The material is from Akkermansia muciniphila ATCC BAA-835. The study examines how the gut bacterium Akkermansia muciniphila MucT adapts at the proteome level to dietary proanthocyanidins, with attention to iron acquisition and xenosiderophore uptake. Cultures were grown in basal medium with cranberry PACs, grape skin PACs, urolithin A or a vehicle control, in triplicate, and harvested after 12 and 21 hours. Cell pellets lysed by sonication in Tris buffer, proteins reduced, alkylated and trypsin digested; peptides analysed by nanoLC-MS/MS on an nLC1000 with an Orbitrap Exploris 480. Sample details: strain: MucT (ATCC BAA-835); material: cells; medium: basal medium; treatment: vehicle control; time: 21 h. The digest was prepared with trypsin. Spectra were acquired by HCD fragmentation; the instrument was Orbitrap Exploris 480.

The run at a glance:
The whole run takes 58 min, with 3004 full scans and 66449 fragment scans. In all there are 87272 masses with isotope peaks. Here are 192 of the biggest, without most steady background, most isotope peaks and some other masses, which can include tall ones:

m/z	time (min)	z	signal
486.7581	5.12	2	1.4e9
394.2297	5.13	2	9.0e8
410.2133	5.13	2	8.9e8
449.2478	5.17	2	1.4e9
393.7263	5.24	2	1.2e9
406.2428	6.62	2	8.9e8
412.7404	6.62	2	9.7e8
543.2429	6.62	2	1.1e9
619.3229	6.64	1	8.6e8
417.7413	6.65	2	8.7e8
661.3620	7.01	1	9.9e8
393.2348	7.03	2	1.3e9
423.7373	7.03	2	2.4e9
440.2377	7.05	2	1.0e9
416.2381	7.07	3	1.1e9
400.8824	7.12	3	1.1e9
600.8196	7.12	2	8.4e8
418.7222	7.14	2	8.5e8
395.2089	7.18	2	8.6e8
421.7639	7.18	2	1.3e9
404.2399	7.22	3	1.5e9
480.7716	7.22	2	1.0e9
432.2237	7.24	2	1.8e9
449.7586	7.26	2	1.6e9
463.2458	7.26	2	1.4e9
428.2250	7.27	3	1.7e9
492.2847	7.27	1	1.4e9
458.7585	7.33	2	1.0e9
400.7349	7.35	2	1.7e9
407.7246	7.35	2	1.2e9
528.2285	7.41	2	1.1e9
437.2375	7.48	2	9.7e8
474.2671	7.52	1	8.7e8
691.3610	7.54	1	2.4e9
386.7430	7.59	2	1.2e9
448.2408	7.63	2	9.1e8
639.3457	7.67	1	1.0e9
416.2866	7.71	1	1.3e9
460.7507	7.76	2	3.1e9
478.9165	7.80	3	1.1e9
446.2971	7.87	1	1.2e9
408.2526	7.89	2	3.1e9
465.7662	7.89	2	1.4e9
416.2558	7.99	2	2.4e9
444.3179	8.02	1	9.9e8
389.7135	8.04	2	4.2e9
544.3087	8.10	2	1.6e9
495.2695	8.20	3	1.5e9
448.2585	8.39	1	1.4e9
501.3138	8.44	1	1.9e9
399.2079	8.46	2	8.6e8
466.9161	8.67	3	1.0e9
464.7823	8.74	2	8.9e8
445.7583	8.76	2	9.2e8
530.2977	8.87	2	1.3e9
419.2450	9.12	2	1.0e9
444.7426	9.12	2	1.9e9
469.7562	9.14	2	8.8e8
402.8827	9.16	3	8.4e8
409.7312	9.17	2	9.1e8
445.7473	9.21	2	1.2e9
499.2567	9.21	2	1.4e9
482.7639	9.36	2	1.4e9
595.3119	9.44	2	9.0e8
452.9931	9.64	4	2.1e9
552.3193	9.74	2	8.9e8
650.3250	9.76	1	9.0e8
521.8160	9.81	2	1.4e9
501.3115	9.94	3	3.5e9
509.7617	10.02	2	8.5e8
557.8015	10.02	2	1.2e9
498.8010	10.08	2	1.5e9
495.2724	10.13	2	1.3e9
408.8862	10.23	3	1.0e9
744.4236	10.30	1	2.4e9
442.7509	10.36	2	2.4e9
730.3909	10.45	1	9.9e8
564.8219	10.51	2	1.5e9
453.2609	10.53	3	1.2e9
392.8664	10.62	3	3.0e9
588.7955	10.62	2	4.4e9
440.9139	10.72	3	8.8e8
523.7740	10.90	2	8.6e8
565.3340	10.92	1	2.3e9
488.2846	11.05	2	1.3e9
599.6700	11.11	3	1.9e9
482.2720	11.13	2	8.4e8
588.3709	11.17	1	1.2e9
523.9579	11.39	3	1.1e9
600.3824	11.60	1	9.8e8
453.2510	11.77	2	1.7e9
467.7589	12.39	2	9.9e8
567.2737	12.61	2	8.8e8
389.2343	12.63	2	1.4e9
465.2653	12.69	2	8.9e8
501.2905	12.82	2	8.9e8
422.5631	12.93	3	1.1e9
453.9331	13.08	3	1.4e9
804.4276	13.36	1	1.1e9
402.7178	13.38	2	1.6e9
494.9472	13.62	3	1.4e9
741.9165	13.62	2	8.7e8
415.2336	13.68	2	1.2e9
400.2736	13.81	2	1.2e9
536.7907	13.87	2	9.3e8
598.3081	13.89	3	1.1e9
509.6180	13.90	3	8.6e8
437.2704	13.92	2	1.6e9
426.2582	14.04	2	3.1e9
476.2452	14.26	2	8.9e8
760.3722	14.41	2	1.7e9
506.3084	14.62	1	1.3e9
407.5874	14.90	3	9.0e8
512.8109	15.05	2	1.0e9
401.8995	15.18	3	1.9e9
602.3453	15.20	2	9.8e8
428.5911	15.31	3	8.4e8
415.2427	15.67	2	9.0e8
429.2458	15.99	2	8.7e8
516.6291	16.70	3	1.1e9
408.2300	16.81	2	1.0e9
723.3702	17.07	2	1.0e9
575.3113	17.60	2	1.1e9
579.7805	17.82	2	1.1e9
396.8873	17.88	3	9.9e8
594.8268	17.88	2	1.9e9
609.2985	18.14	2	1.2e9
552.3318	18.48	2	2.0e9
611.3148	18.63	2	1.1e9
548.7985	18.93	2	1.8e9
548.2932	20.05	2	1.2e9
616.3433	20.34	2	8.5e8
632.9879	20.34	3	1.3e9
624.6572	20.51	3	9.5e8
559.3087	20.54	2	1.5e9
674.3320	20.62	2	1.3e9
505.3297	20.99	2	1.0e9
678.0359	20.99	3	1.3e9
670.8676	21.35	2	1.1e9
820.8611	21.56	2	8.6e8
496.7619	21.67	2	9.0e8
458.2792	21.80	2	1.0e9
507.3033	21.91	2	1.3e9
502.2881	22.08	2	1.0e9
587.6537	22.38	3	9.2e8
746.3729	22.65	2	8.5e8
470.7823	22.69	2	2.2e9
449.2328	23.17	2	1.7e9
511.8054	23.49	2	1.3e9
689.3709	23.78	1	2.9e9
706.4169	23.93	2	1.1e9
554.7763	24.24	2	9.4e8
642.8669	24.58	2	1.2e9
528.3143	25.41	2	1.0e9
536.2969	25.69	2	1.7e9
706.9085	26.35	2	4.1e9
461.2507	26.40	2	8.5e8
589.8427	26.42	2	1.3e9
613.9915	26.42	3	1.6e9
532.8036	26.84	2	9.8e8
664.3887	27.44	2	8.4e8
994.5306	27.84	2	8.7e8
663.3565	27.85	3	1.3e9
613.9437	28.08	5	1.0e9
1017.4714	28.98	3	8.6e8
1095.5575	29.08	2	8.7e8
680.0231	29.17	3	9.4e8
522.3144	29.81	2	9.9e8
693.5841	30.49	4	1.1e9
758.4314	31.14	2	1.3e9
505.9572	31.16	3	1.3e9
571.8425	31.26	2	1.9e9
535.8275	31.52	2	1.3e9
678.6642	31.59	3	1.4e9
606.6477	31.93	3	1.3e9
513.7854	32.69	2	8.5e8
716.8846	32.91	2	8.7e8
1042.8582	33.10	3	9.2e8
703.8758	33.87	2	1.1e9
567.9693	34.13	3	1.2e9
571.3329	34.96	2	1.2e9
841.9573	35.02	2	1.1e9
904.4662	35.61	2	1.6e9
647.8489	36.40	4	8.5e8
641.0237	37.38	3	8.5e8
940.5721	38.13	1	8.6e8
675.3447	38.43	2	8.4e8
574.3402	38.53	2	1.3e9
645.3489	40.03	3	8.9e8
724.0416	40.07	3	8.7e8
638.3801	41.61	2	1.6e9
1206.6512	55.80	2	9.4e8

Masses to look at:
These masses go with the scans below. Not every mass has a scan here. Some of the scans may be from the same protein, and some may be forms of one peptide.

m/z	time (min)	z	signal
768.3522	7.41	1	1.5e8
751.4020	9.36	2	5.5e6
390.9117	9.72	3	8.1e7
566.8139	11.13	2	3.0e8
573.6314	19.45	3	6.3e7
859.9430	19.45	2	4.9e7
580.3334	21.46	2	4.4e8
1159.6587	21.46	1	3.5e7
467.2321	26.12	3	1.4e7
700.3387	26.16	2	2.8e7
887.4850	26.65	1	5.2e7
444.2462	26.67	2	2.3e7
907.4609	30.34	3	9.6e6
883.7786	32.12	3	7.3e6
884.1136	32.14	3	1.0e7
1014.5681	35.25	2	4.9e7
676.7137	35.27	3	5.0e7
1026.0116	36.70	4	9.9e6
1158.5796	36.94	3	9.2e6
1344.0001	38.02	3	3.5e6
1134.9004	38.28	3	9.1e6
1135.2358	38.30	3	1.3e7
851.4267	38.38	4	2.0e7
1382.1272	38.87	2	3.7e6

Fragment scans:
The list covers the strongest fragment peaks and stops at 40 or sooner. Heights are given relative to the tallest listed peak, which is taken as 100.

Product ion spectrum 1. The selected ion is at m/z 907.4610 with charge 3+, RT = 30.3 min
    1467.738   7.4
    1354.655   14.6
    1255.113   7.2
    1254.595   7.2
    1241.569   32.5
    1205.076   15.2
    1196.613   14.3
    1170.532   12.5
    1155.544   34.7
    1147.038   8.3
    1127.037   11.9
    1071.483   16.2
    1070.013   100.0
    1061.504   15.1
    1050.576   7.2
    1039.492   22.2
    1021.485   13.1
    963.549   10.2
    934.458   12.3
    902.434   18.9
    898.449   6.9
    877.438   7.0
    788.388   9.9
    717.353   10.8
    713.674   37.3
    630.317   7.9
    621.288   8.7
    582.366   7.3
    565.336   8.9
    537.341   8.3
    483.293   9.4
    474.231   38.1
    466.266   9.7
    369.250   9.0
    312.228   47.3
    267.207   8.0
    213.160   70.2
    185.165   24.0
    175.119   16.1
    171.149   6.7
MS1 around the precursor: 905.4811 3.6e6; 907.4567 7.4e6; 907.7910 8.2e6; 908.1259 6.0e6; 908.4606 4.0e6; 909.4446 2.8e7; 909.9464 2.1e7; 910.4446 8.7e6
Call: VLVVGNPC(+71.04)NTNALIAMHNASGVPSDR
Estimated confidence: 75%
From: Malate dehydrogenase (mdh, B2UKY5), if the peptide is right
Peak labels: y1 = 175.119, a2 = 185.165, b2 = 213.160, b3 = 312.228, int LVVG = 369.250, y4 = 474.231, b6-NH3 = 565.336, b6 = 582.366, y12²⁺ = 621.288, y6 = 630.317, y7 = 717.353, y8 = 788.388, y17²⁺ = 877.438, y9 = 902.434, y18²⁺ = 934.458, y19²⁺ = 1021.485, y10 = 1039.492, y20-NH3²⁺ = 1061.504, y20²⁺ = 1070.013, y21²⁺ = 1127.037, y22²⁺ = 1155.544, y11 = 1170.532, y23²⁺ = 1205.076, y12 = 1241.569, y13 = 1354.655, y14 = 1467.738

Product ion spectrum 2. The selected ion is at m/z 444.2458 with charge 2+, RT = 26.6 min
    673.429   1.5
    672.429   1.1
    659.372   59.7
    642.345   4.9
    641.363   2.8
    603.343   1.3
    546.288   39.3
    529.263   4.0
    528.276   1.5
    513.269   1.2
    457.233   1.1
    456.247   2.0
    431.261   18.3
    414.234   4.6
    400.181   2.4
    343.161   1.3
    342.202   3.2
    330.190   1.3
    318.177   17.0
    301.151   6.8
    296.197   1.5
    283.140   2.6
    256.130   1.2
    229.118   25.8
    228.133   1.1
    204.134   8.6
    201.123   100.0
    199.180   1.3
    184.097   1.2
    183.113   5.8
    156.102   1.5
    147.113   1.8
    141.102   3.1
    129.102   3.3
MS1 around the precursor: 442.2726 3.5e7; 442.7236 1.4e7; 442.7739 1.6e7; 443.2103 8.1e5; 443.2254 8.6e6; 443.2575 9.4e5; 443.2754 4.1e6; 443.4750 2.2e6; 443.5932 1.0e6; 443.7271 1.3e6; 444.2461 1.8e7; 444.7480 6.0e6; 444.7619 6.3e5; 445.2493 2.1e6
Call: DLLDINGK
Estimated confidence: 99%
From: Malate dehydrogenase (mdh, B2UKY5)
Peak labels: y1-H2O = 129.102, y1 = 147.113, a2 = 201.123, y2 = 204.134, int IN = 228.133, b2 = 229.118, y3-NH3 = 301.151, y3 = 318.177, y6²⁺ = 330.190, b3 = 342.202, int DIN = 343.161, int DING = 400.181, y4-NH3 = 414.234, y4 = 431.261, int LDIN = 456.247, b4 = 457.233, y5-H2O = 528.276, y5-NH3 = 529.263, y5 = 546.288, y6-H2O = 641.363, y6-NH3 = 642.345, y6 = 659.372

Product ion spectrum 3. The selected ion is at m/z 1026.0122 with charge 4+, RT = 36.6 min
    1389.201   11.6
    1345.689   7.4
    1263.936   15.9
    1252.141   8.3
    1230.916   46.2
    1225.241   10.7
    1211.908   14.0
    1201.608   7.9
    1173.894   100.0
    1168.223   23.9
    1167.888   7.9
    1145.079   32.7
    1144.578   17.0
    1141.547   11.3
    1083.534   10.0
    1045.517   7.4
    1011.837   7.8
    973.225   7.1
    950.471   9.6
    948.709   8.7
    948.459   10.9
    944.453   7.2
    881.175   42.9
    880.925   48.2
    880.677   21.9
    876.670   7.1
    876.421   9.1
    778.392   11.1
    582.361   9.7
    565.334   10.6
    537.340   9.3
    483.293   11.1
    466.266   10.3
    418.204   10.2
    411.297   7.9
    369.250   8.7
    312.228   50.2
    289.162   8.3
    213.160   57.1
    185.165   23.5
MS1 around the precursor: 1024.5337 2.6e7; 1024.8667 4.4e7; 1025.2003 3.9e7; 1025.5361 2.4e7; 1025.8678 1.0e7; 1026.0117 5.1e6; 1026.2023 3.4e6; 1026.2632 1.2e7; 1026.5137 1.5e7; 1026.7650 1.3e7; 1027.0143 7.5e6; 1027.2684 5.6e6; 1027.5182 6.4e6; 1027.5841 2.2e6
Call: VLVVGNPC(+71.04)NTNALIAMHNASGVPSDRFFAMTRLDENR
Estimated confidence: 30%
From: Malate dehydrogenase (mdh, B2UKY5), if the peptide is right
Peak labels: a2 = 185.165, b2 = 213.160, y2 = 289.162, b3 = 312.228, int LVVG = 369.250, b4 = 411.297, y3 = 418.204, b6-NH3 = 565.334, b6 = 582.361, y12²⁺ = 778.392, b27³⁺ = 950.471, y27³⁺ = 1011.837, y28³⁺ = 1045.517, y29³⁺ = 1083.534, y30³⁺ = 1141.547, y31³⁺ = 1173.894, y32³⁺ = 1211.908, y33³⁺ = 1230.916, y34³⁺ = 1263.936

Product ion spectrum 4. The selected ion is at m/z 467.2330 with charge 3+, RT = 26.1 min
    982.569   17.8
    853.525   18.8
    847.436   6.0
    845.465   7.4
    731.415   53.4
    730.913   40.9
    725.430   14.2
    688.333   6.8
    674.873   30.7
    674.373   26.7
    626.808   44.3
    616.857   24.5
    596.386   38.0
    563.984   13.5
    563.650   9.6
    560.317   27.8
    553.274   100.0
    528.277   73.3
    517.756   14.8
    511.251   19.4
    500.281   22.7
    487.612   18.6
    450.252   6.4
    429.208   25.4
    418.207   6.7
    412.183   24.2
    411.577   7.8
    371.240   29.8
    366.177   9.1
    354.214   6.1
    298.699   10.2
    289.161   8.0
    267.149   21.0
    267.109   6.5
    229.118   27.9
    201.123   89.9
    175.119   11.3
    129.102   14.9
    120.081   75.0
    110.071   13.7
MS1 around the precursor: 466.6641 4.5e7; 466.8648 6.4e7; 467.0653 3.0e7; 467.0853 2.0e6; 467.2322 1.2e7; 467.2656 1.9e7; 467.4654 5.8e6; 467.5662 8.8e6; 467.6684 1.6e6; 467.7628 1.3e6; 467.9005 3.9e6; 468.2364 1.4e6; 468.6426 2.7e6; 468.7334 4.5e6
Call: FFAMTRLDENR
Estimated confidence: 99%
From: Malate dehydrogenase (mdh, B2UKY5)
Peak labels: imm(F) = 120.081, y1 = 175.119, a2 = 267.149, y2 = 289.161, b3 = 366.177, y3 = 418.207, y8²⁺ = 517.756, y9²⁺ = 553.274, y10²⁺ = 626.808
Likely also present: KGENVIDILDLHEKEPKPVR/5 at m/z 466.66, with y3 = 371.240, b4 = 429.208, b5 = 528.277, y5 = 596.386, y6 = 725.430, y7 = 853.525, y8 = 982.569

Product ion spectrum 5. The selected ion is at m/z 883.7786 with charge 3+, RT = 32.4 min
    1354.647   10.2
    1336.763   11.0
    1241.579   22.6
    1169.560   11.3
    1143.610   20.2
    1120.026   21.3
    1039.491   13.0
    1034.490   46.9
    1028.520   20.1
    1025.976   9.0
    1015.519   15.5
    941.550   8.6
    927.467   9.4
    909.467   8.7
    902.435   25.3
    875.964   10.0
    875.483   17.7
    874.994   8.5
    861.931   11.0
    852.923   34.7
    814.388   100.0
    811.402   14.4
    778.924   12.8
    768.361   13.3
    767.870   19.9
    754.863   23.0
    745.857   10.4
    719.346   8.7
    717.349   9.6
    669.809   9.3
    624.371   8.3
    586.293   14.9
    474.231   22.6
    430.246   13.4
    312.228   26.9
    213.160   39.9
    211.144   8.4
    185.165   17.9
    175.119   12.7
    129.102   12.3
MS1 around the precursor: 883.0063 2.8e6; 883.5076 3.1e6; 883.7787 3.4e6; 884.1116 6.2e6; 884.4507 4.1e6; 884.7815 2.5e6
Call: VLVVGNPCNTNALIAMHNASGVPSDR
Estimated confidence: 90%
From: Malate dehydrogenase (mdh, B2UKY5)
Peak labels: y1 = 175.119, a2 = 185.165, b2 = 213.160, b3 = 312.228, y4 = 474.231, y7 = 717.349, y9 = 902.435, y20-NH3²⁺ = 1025.976, y20²⁺ = 1034.490, y10 = 1039.491, y22²⁺ = 1120.026, y23²⁺ = 1169.560, y12 = 1241.579, y13 = 1354.647

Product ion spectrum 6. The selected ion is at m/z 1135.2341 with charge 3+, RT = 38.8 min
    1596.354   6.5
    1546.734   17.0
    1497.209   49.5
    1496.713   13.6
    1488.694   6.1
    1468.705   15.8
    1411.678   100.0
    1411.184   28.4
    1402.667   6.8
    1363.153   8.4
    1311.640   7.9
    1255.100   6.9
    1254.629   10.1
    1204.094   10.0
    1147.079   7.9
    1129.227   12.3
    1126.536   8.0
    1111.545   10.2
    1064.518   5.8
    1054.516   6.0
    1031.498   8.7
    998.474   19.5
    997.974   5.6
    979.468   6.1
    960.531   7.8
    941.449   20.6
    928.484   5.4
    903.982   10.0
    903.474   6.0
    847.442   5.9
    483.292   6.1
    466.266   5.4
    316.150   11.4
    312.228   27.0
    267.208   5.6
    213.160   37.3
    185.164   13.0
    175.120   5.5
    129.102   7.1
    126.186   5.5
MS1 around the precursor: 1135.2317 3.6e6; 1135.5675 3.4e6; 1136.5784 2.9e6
Call: VLVVGNPCNTN(+0.98)ALIAMHNASGVPSDRFFAMTR
Estimated confidence: 40%
Close rivals: VLVVGNPCNTNALIAMHN(+0.98)ASGVPSDRFFAMTR (25%)
The site of the modification is ambiguous.
From: Malate dehydrogenase (mdh, B2UKY5), if the peptide is right
Peak labels under the best match: y1 = 175.120, a2 = 185.164, b2 = 213.160, b3 = 312.228, y7 = 928.484, y18²⁺ = 997.974, y29³⁺ = 1031.498, y19²⁺ = 1054.516, y30³⁺ = 1064.518, precursor-H2O³⁺ = 1129.227, y22²⁺ = 1204.094, y23²⁺ = 1254.629, y24²⁺ = 1311.640, y25²⁺ = 1363.153, y26-H2O²⁺ = 1402.667, y26²⁺ = 1411.678, y27²⁺ = 1468.705, y28-NH3²⁺ = 1488.694, y28²⁺ = 1497.209, y29²⁺ = 1546.734

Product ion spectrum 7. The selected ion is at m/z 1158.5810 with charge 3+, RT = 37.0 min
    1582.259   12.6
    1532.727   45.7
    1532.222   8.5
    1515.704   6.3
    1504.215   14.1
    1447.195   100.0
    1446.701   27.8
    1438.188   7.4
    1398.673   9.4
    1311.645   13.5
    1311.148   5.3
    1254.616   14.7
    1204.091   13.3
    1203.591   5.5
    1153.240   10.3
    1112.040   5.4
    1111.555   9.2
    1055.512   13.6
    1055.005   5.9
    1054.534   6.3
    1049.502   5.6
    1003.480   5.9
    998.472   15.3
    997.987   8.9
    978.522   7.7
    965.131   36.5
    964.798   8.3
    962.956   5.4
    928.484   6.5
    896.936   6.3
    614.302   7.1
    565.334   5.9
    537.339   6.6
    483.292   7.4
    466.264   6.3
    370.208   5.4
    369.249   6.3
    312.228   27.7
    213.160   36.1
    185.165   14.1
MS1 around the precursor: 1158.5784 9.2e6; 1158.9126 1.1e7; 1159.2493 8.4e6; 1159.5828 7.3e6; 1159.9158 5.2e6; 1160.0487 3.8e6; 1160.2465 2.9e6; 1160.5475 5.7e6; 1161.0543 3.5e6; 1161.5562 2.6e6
Call: VLVVGNPC(+71.04)NTNALIAMHNASGVPSDRFFAMTR
Estimated confidence: 40%
From: Malate dehydrogenase (mdh, B2UKY5), if the peptide is right
Peak labels: a2 = 185.165, b2 = 213.160, b3 = 312.228, int LVVG = 369.249, int VVGN = 370.208, b6-NH3 = 565.334, y10²⁺ = 614.302, y16²⁺ = 896.936, y7 = 928.484, y18²⁺ = 997.987, y22²⁺ = 1203.591, y22²⁺ M+1 = 1204.091, y24²⁺ = 1311.148, y24²⁺ M+1 = 1311.645, y26-NH3²⁺ = 1438.188, y26²⁺ = 1446.701, y28²⁺ = 1532.222

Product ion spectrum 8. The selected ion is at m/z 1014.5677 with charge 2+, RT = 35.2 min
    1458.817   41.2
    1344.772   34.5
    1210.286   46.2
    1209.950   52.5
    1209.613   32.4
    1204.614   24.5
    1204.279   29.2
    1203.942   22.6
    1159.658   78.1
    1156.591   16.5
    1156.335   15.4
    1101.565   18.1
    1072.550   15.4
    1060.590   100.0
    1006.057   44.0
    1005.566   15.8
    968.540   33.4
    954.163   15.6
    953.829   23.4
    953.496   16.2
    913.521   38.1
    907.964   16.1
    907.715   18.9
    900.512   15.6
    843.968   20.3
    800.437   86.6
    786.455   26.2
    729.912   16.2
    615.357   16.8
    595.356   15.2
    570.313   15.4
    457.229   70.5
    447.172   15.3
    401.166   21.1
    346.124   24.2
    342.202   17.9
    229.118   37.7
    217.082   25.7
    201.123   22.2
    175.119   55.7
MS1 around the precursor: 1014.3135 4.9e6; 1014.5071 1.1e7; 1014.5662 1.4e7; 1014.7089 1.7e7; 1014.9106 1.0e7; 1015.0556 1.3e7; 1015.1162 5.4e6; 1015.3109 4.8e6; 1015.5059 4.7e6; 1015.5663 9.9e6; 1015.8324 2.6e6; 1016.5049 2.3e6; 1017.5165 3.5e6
Against scan 2, the neutral mass is about 1140.64 Da heavier. Shared peaks include scan 2's b2, b3 and b4. Shifted by that mass, divided by the ion's charge: that scan's y2 to 1344.772 (y13 here), y3 to 1458.817 (y14 here), y6²⁺ to 900.512 (y17²⁺ here).
Call: DLLDINGKVFIGQGQAIAR
Estimated confidence: 99%
From: Malate dehydrogenase (mdh, B2UKY5)
Peak labels: y1 = 175.119, a2 = 201.123, b2 = 229.118, b3 = 342.202, b4 = 457.229, b5 = 570.313, y6 = 615.357, y14²⁺ = 729.912, y15²⁺ = 786.455, y8 = 800.437, y16²⁺ = 843.968, y17²⁺ = 900.512, y9 = 913.521, b9 = 968.540, precursor-H2O²⁺ = 1005.566, precursor-NH3²⁺ = 1006.057, y10 = 1060.590, y11 = 1159.658, y13 = 1344.772, y14 = 1458.817

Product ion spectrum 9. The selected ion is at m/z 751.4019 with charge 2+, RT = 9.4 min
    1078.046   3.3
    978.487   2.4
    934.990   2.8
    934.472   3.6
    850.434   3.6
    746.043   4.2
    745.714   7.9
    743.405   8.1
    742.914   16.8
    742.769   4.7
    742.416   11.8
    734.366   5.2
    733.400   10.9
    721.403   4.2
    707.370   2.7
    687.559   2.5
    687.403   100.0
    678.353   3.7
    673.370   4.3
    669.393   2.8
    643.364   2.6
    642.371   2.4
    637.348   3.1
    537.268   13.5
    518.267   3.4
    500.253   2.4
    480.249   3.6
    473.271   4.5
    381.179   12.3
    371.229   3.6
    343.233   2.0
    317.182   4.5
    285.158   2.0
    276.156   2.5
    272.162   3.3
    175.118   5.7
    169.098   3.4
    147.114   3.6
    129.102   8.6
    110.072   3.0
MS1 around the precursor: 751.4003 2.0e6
Call: LDENRAKSQLAEK
Estimated confidence: 90%
From: Malate dehydrogenase (mdh, B2UKY5)
Peak labels: y1-H2O = 129.102, y1 = 147.114, y2 = 276.156, y11²⁺ = 637.348, b12²⁺ = 678.353

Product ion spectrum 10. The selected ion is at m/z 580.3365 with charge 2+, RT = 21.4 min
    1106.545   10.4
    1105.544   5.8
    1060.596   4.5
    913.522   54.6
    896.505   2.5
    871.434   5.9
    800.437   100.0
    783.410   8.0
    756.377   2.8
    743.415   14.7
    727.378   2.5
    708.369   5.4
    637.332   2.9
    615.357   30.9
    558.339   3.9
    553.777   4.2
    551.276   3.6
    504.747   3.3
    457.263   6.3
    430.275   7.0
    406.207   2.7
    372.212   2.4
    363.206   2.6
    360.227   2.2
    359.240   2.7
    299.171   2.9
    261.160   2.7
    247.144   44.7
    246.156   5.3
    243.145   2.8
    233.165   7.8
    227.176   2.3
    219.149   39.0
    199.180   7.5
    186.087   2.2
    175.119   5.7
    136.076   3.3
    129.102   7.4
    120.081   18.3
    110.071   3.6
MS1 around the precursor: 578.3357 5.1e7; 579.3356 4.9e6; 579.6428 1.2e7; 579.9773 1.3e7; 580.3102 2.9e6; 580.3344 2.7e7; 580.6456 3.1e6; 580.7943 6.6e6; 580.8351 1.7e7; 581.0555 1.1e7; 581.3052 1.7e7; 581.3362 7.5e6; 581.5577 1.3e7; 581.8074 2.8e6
Against scan 8, the neutral mass is about 868.46 Da lighter. Shared peaks include scan 8's y1, y6, y8, y9 and y10.
Call: VFIGQGQAIAR
Estimated confidence: 90%
From: Malate dehydrogenase (mdh, B2UKY5)
Peak labels: imm(F) = 120.081, y1 = 175.119, int GQ = 186.087, a2 = 219.149, int FI-CO = 233.165, y2 = 246.156, b2 = 247.144, int FI = 261.160, int IGQ = 299.171, y3 = 359.240, b3 = 360.227, y7²⁺ = 372.212, y4 = 430.275, y9²⁺ = 457.263, y5 = 558.339, y6 = 615.357, y7 = 743.415, b8-H2O = 783.410, y8 = 800.437, b9-H2O = 896.505, y9 = 913.522, y10 = 1060.596
Likely also present: LLNKYPHYAEAYVR/3 at m/z 579.64, with b2 = 227.176, y5 = 637.332, y6 = 708.369, y7 = 871.434, y9 = 1105.544

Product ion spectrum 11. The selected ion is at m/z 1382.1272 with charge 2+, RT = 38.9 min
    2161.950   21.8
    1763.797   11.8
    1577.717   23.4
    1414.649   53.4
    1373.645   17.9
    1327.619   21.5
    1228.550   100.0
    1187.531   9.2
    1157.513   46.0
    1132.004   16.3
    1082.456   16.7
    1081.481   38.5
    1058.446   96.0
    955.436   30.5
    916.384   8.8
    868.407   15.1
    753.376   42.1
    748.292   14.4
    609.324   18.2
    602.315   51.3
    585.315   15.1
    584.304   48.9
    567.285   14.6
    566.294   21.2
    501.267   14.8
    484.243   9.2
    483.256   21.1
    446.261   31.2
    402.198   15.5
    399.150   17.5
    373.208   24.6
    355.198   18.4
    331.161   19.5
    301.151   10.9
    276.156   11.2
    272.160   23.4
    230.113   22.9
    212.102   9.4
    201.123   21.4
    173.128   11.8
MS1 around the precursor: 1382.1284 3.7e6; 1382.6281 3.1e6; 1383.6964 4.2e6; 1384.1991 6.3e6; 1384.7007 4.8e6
Call: SLATQTPEGDWYSVAVCSDGSYGIEK
Estimated confidence: 99%
From: Malate dehydrogenase (mdh, B2UKY5)
Peak labels: a2 = 173.128, b2 = 201.123, int TQ-H2O = 212.102, int TQ = 230.113, b3 = 272.160, y2 = 276.156, int ATQ = 301.151, int TQT = 331.161, b4-H2O = 355.198, b4 = 373.208, int PEGD = 399.150, int ATQT = 402.198, y4 = 446.261, b5-H2O = 483.256, b5-NH3 = 484.243, b5 = 501.267, b6-H2O = 584.304, b6 = 602.315, y5 = 609.324, int PEGDWY = 748.292, y7 = 753.376, y8 = 868.407, y9 = 955.436, y10 = 1058.446, y20²⁺ = 1081.481, y21²⁺ = 1132.004, y11 = 1157.513, y12 = 1228.550, y13 = 1327.619, y14 = 1414.649, y15 = 1577.717, y16 = 1763.797, y20 = 2161.950

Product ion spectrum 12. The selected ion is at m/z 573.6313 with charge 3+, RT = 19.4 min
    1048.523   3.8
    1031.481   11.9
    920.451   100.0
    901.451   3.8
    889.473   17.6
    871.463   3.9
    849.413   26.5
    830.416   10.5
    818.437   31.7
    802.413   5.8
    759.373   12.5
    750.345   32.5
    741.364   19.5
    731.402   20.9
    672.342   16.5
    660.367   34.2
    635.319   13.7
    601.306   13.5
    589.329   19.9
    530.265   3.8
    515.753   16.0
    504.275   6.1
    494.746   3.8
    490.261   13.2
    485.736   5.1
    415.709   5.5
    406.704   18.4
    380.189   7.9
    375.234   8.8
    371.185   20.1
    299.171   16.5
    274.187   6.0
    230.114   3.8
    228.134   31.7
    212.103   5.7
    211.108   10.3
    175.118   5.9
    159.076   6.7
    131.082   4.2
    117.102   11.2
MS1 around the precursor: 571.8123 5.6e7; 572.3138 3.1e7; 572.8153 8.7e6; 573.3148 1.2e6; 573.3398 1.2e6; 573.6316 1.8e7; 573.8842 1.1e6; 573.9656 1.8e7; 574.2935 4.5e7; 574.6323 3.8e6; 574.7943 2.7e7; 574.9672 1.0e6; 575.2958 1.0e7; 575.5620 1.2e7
Call: ARGASSAASAASAAVDTVR
Estimated confidence: 99%
From: Malate dehydrogenase (mdh, B2UKY5)
Peak labels: int AS-CO = 131.082, int AS = 159.076, y1 = 175.118, int SAA-H2O = 212.103, int SAA = 230.114, y2 = 274.187, b9-H2O²⁺ = 371.185, y3 = 375.234, b9²⁺ = 380.189, b10-H2O²⁺ = 406.704, b10²⁺ = 415.709, b12-H2O²⁺ = 485.736, y4 = 490.261, b12²⁺ = 494.746, b6 = 530.265, y5 = 589.329, b7 = 601.306, y6 = 660.367, b8 = 672.342, y7 = 731.402, b9-H2O = 741.364, b9 = 759.373, a10 = 802.413, y8 = 818.437, b10 = 830.416, y9-H2O = 871.463, y9 = 889.473, b11 = 901.451
Likely also present: VQAVDMTEVR/2 at m/z 574.29, with b2 = 228.134, b3 = 299.171, y4 = 504.275, y5 = 635.319, y6 = 750.345, y7 = 849.413, y8 = 920.451

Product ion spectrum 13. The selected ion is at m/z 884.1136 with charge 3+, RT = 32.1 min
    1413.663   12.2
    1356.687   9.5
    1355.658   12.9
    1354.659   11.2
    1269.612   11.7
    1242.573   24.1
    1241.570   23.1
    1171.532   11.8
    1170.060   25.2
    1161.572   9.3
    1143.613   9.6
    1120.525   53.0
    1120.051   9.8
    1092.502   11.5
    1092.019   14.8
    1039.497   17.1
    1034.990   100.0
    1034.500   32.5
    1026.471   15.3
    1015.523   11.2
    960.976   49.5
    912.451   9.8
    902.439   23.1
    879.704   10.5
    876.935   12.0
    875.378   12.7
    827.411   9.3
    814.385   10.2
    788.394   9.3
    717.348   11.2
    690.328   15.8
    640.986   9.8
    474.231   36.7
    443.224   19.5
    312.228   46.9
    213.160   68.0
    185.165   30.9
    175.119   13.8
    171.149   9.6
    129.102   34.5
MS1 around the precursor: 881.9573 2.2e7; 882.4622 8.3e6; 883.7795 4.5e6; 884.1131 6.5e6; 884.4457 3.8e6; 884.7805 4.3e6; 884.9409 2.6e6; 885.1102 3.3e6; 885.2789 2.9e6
Against scan 5, this peptide measures about 1.01 Da heavier. Shared peaks include scan 5's b3, y1, y4, y7, y9, y10, y12 and y13. Moved by the same mass, divided by the ion's charge: that scan's y20²⁺ to 1034.990, y22²⁺ to 1120.525, y23²⁺ to 1170.060.
Call: VLVVGNPCNTN(+0.98)ALIAMHNASGVPSDR
Estimated confidence: 75%
Close rivals: VLVVGNPCN(+0.98)TNALIAMHNASGVPSDR (10%)
The site of the modification is ambiguous.
From: Malate dehydrogenase (mdh, B2UKY5)
Peak labels under the best match: y1 = 175.119, a2 = 185.165, b2 = 213.160, b3 = 312.228, y4 = 474.231, y7 = 717.348, y8 = 788.394, y16²⁺ = 827.411, y9 = 902.439, y20-NH3²⁺ = 1026.471, y20²⁺ = 1034.990, y10 = 1039.497, y21²⁺ = 1092.019, y22²⁺ = 1120.525, y23²⁺ = 1170.060, y12 = 1241.570, y12 M+1 = 1242.573, y13 = 1354.659, y13 M+1 = 1355.658

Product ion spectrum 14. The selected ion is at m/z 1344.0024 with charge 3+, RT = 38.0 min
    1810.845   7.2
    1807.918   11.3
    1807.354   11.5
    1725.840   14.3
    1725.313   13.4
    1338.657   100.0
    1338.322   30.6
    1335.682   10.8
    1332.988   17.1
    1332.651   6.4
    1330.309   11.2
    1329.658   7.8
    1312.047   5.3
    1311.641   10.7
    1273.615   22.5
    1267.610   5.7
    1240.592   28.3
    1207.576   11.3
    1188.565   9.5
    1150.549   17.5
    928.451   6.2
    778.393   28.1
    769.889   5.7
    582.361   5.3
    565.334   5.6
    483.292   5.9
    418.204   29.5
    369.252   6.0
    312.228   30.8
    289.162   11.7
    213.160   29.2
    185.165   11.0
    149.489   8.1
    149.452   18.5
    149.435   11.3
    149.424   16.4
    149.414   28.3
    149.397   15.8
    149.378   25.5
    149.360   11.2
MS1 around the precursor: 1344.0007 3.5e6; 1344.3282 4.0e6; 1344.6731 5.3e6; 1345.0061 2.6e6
Call: VLVVGNPCNTNALIAMHNASGVPSDRFFAMTRLDENR
Estimated confidence: 60%
From: Malate dehydrogenase (mdh, B2UKY5), if the peptide is right
Peak labels: a2 = 185.165, b2 = 213.160, y2 = 289.162, b3 = 312.228, int LVVG = 369.252, y3 = 418.204, b6-NH3 = 565.334, b6 = 582.361, y12²⁺ = 778.393, precursor-NH3³⁺ = 1338.322, precursor-NH3³⁺ M+1 = 1338.657

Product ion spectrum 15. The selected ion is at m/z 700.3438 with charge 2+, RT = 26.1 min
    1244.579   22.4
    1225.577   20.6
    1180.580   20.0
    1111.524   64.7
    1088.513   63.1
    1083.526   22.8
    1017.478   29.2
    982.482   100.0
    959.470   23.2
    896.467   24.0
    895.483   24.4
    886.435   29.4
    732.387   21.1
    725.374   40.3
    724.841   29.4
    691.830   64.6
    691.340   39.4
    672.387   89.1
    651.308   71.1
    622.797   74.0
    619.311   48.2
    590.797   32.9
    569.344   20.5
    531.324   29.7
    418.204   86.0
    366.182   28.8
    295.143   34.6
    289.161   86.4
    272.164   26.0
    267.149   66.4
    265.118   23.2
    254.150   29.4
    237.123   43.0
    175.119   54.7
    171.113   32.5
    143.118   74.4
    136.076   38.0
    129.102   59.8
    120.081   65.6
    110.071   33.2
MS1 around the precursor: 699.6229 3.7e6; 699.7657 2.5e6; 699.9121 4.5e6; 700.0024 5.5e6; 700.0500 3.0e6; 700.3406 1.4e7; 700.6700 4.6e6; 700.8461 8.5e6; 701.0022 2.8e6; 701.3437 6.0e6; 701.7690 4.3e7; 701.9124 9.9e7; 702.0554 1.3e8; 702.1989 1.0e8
The same neutral mass as scan 4, in a different charge state and at about the same time. Recurring here: scan 4's b3, y1, y2 and y3.
Call: FFAMTRLDENR
Estimated confidence: 99%
From: Malate dehydrogenase (mdh, B2UKY5)
Peak labels: imm(F) = 120.081, y1 = 175.119, a2 = 267.149, y2 = 289.161, b2 = 295.143, b3 = 366.182, y3 = 418.204, precursor-H2O²⁺ = 691.340, precursor-NH3²⁺ = 691.830, y7-NH3 = 886.435, b8 = 982.482, y8-NH3 = 1017.478, a9 = 1083.526, y9-NH3 = 1088.513, b9 = 1111.524, b10 = 1225.577

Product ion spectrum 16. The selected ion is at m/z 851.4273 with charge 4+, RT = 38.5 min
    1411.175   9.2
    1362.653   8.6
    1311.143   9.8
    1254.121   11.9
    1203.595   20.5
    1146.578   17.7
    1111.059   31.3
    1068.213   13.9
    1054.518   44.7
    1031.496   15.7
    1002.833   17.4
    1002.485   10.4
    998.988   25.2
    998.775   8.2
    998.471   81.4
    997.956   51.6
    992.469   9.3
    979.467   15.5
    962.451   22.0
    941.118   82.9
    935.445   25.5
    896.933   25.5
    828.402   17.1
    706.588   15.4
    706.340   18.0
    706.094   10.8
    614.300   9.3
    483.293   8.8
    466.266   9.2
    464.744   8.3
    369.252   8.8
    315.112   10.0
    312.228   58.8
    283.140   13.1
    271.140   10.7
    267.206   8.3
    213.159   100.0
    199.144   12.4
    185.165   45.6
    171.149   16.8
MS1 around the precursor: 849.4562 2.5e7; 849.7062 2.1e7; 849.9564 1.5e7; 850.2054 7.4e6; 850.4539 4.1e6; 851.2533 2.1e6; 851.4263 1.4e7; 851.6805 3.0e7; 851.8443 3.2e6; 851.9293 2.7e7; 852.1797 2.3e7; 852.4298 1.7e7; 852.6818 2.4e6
Compared with scan 5, the neutral mass is about 753.37 Da heavier. The peaks in common include scan 5's b2 and b3. Moved by the same mass, divided by the ion's charge: scan 5's y20²⁺ to 1411.175 (y26²⁺ here).
Call: VLVVGNPCNTNALIAMHNASGVPSDRFFAMTR
Estimated confidence: 99%
From: Malate dehydrogenase (mdh, B2UKY5)
Peak labels: int VV-CO = 171.149, a2 = 185.165, int VV = 199.144, b2 = 213.159, int VGN = 271.140, b3 = 312.228, int NPC = 315.112, int LVVG = 369.252, y7²⁺ = 464.744, y10²⁺ = 614.300, y15²⁺ = 828.402, y16²⁺ = 896.933, y26³⁺ = 941.118, y17²⁺ = 962.451, y18²⁺ = 997.956, y19²⁺ = 1054.518, y20²⁺ = 1111.059, y21²⁺ = 1146.578, y22²⁺ = 1203.595, y23²⁺ = 1254.121, y24²⁺ = 1311.143, y25²⁺ = 1362.653, y26²⁺ = 1411.175

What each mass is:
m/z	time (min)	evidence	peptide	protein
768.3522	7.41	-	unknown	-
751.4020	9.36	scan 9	LDENRAKSQLAEK	mdh
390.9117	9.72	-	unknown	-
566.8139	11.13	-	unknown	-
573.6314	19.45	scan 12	ARGASSAASAASAAVDTVR	mdh
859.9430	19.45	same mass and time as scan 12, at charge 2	ARGASSAASAASAAVDTVR	mdh
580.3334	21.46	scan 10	VFIGQGQAIAR	mdh
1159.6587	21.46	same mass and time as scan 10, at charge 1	VFIGQGQAIAR	mdh
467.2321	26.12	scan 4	FFAMTRLDENR	mdh
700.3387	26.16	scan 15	FFAMTRLDENR	mdh
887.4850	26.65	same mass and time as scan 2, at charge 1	DLLDINGK	mdh
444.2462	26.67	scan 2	DLLDINGK	mdh
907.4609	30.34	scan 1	VLVVGNPC(+71.04)NTNALIAMHNASGVPSDR (uncertain)	mdh, if the peptide is right
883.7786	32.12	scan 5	VLVVGNPCNTNALIAMHNASGVPSDR	mdh
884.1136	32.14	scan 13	VLVVGNPCNTN(+0.98)ALIAMHNASGVPSDR (site uncertain)	mdh
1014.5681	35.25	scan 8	DLLDINGKVFIGQGQAIAR	mdh
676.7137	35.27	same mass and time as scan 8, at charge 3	DLLDINGKVFIGQGQAIAR	mdh
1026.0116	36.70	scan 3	VLVVGNPC(+71.04)NTNALIAMHNASGVPSDRFFAMTRLDENR (only a guess)	mdh, if the peptide is right
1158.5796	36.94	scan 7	VLVVGNPC(+71.04)NTNALIAMHNASGVPSDRFFAMTR (only a guess)	mdh, if the peptide is right
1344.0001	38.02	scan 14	VLVVGNPCNTNALIAMHNASGVPSDRFFAMTRLDENR (uncertain)	mdh, if the peptide is right
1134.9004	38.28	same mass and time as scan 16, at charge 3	VLVVGNPCNTNALIAMHNASGVPSDRFFAMTR	mdh
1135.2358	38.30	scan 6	VLVVGNPCNTN(+0.98)ALIAMHNASGVPSDRFFAMTR (only a guess)	mdh, if the peptide is right
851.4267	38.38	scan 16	VLVVGNPCNTNALIAMHNASGVPSDRFFAMTR	mdh
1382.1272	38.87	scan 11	SLATQTPEGDWYSVAVCSDGSYGIEK	mdh

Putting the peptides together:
- Scans 2, 4, 5, 8, 9, 10, 11, 12, 13, 15 and 16: 9 peptides of Malate dehydrogenase (mdh, B2UKY5). These scans cover residues 100-118, 126-170 and 233-277 of its 329 residues. Scans 1, 3, 6, 7 and 14 may belong here too.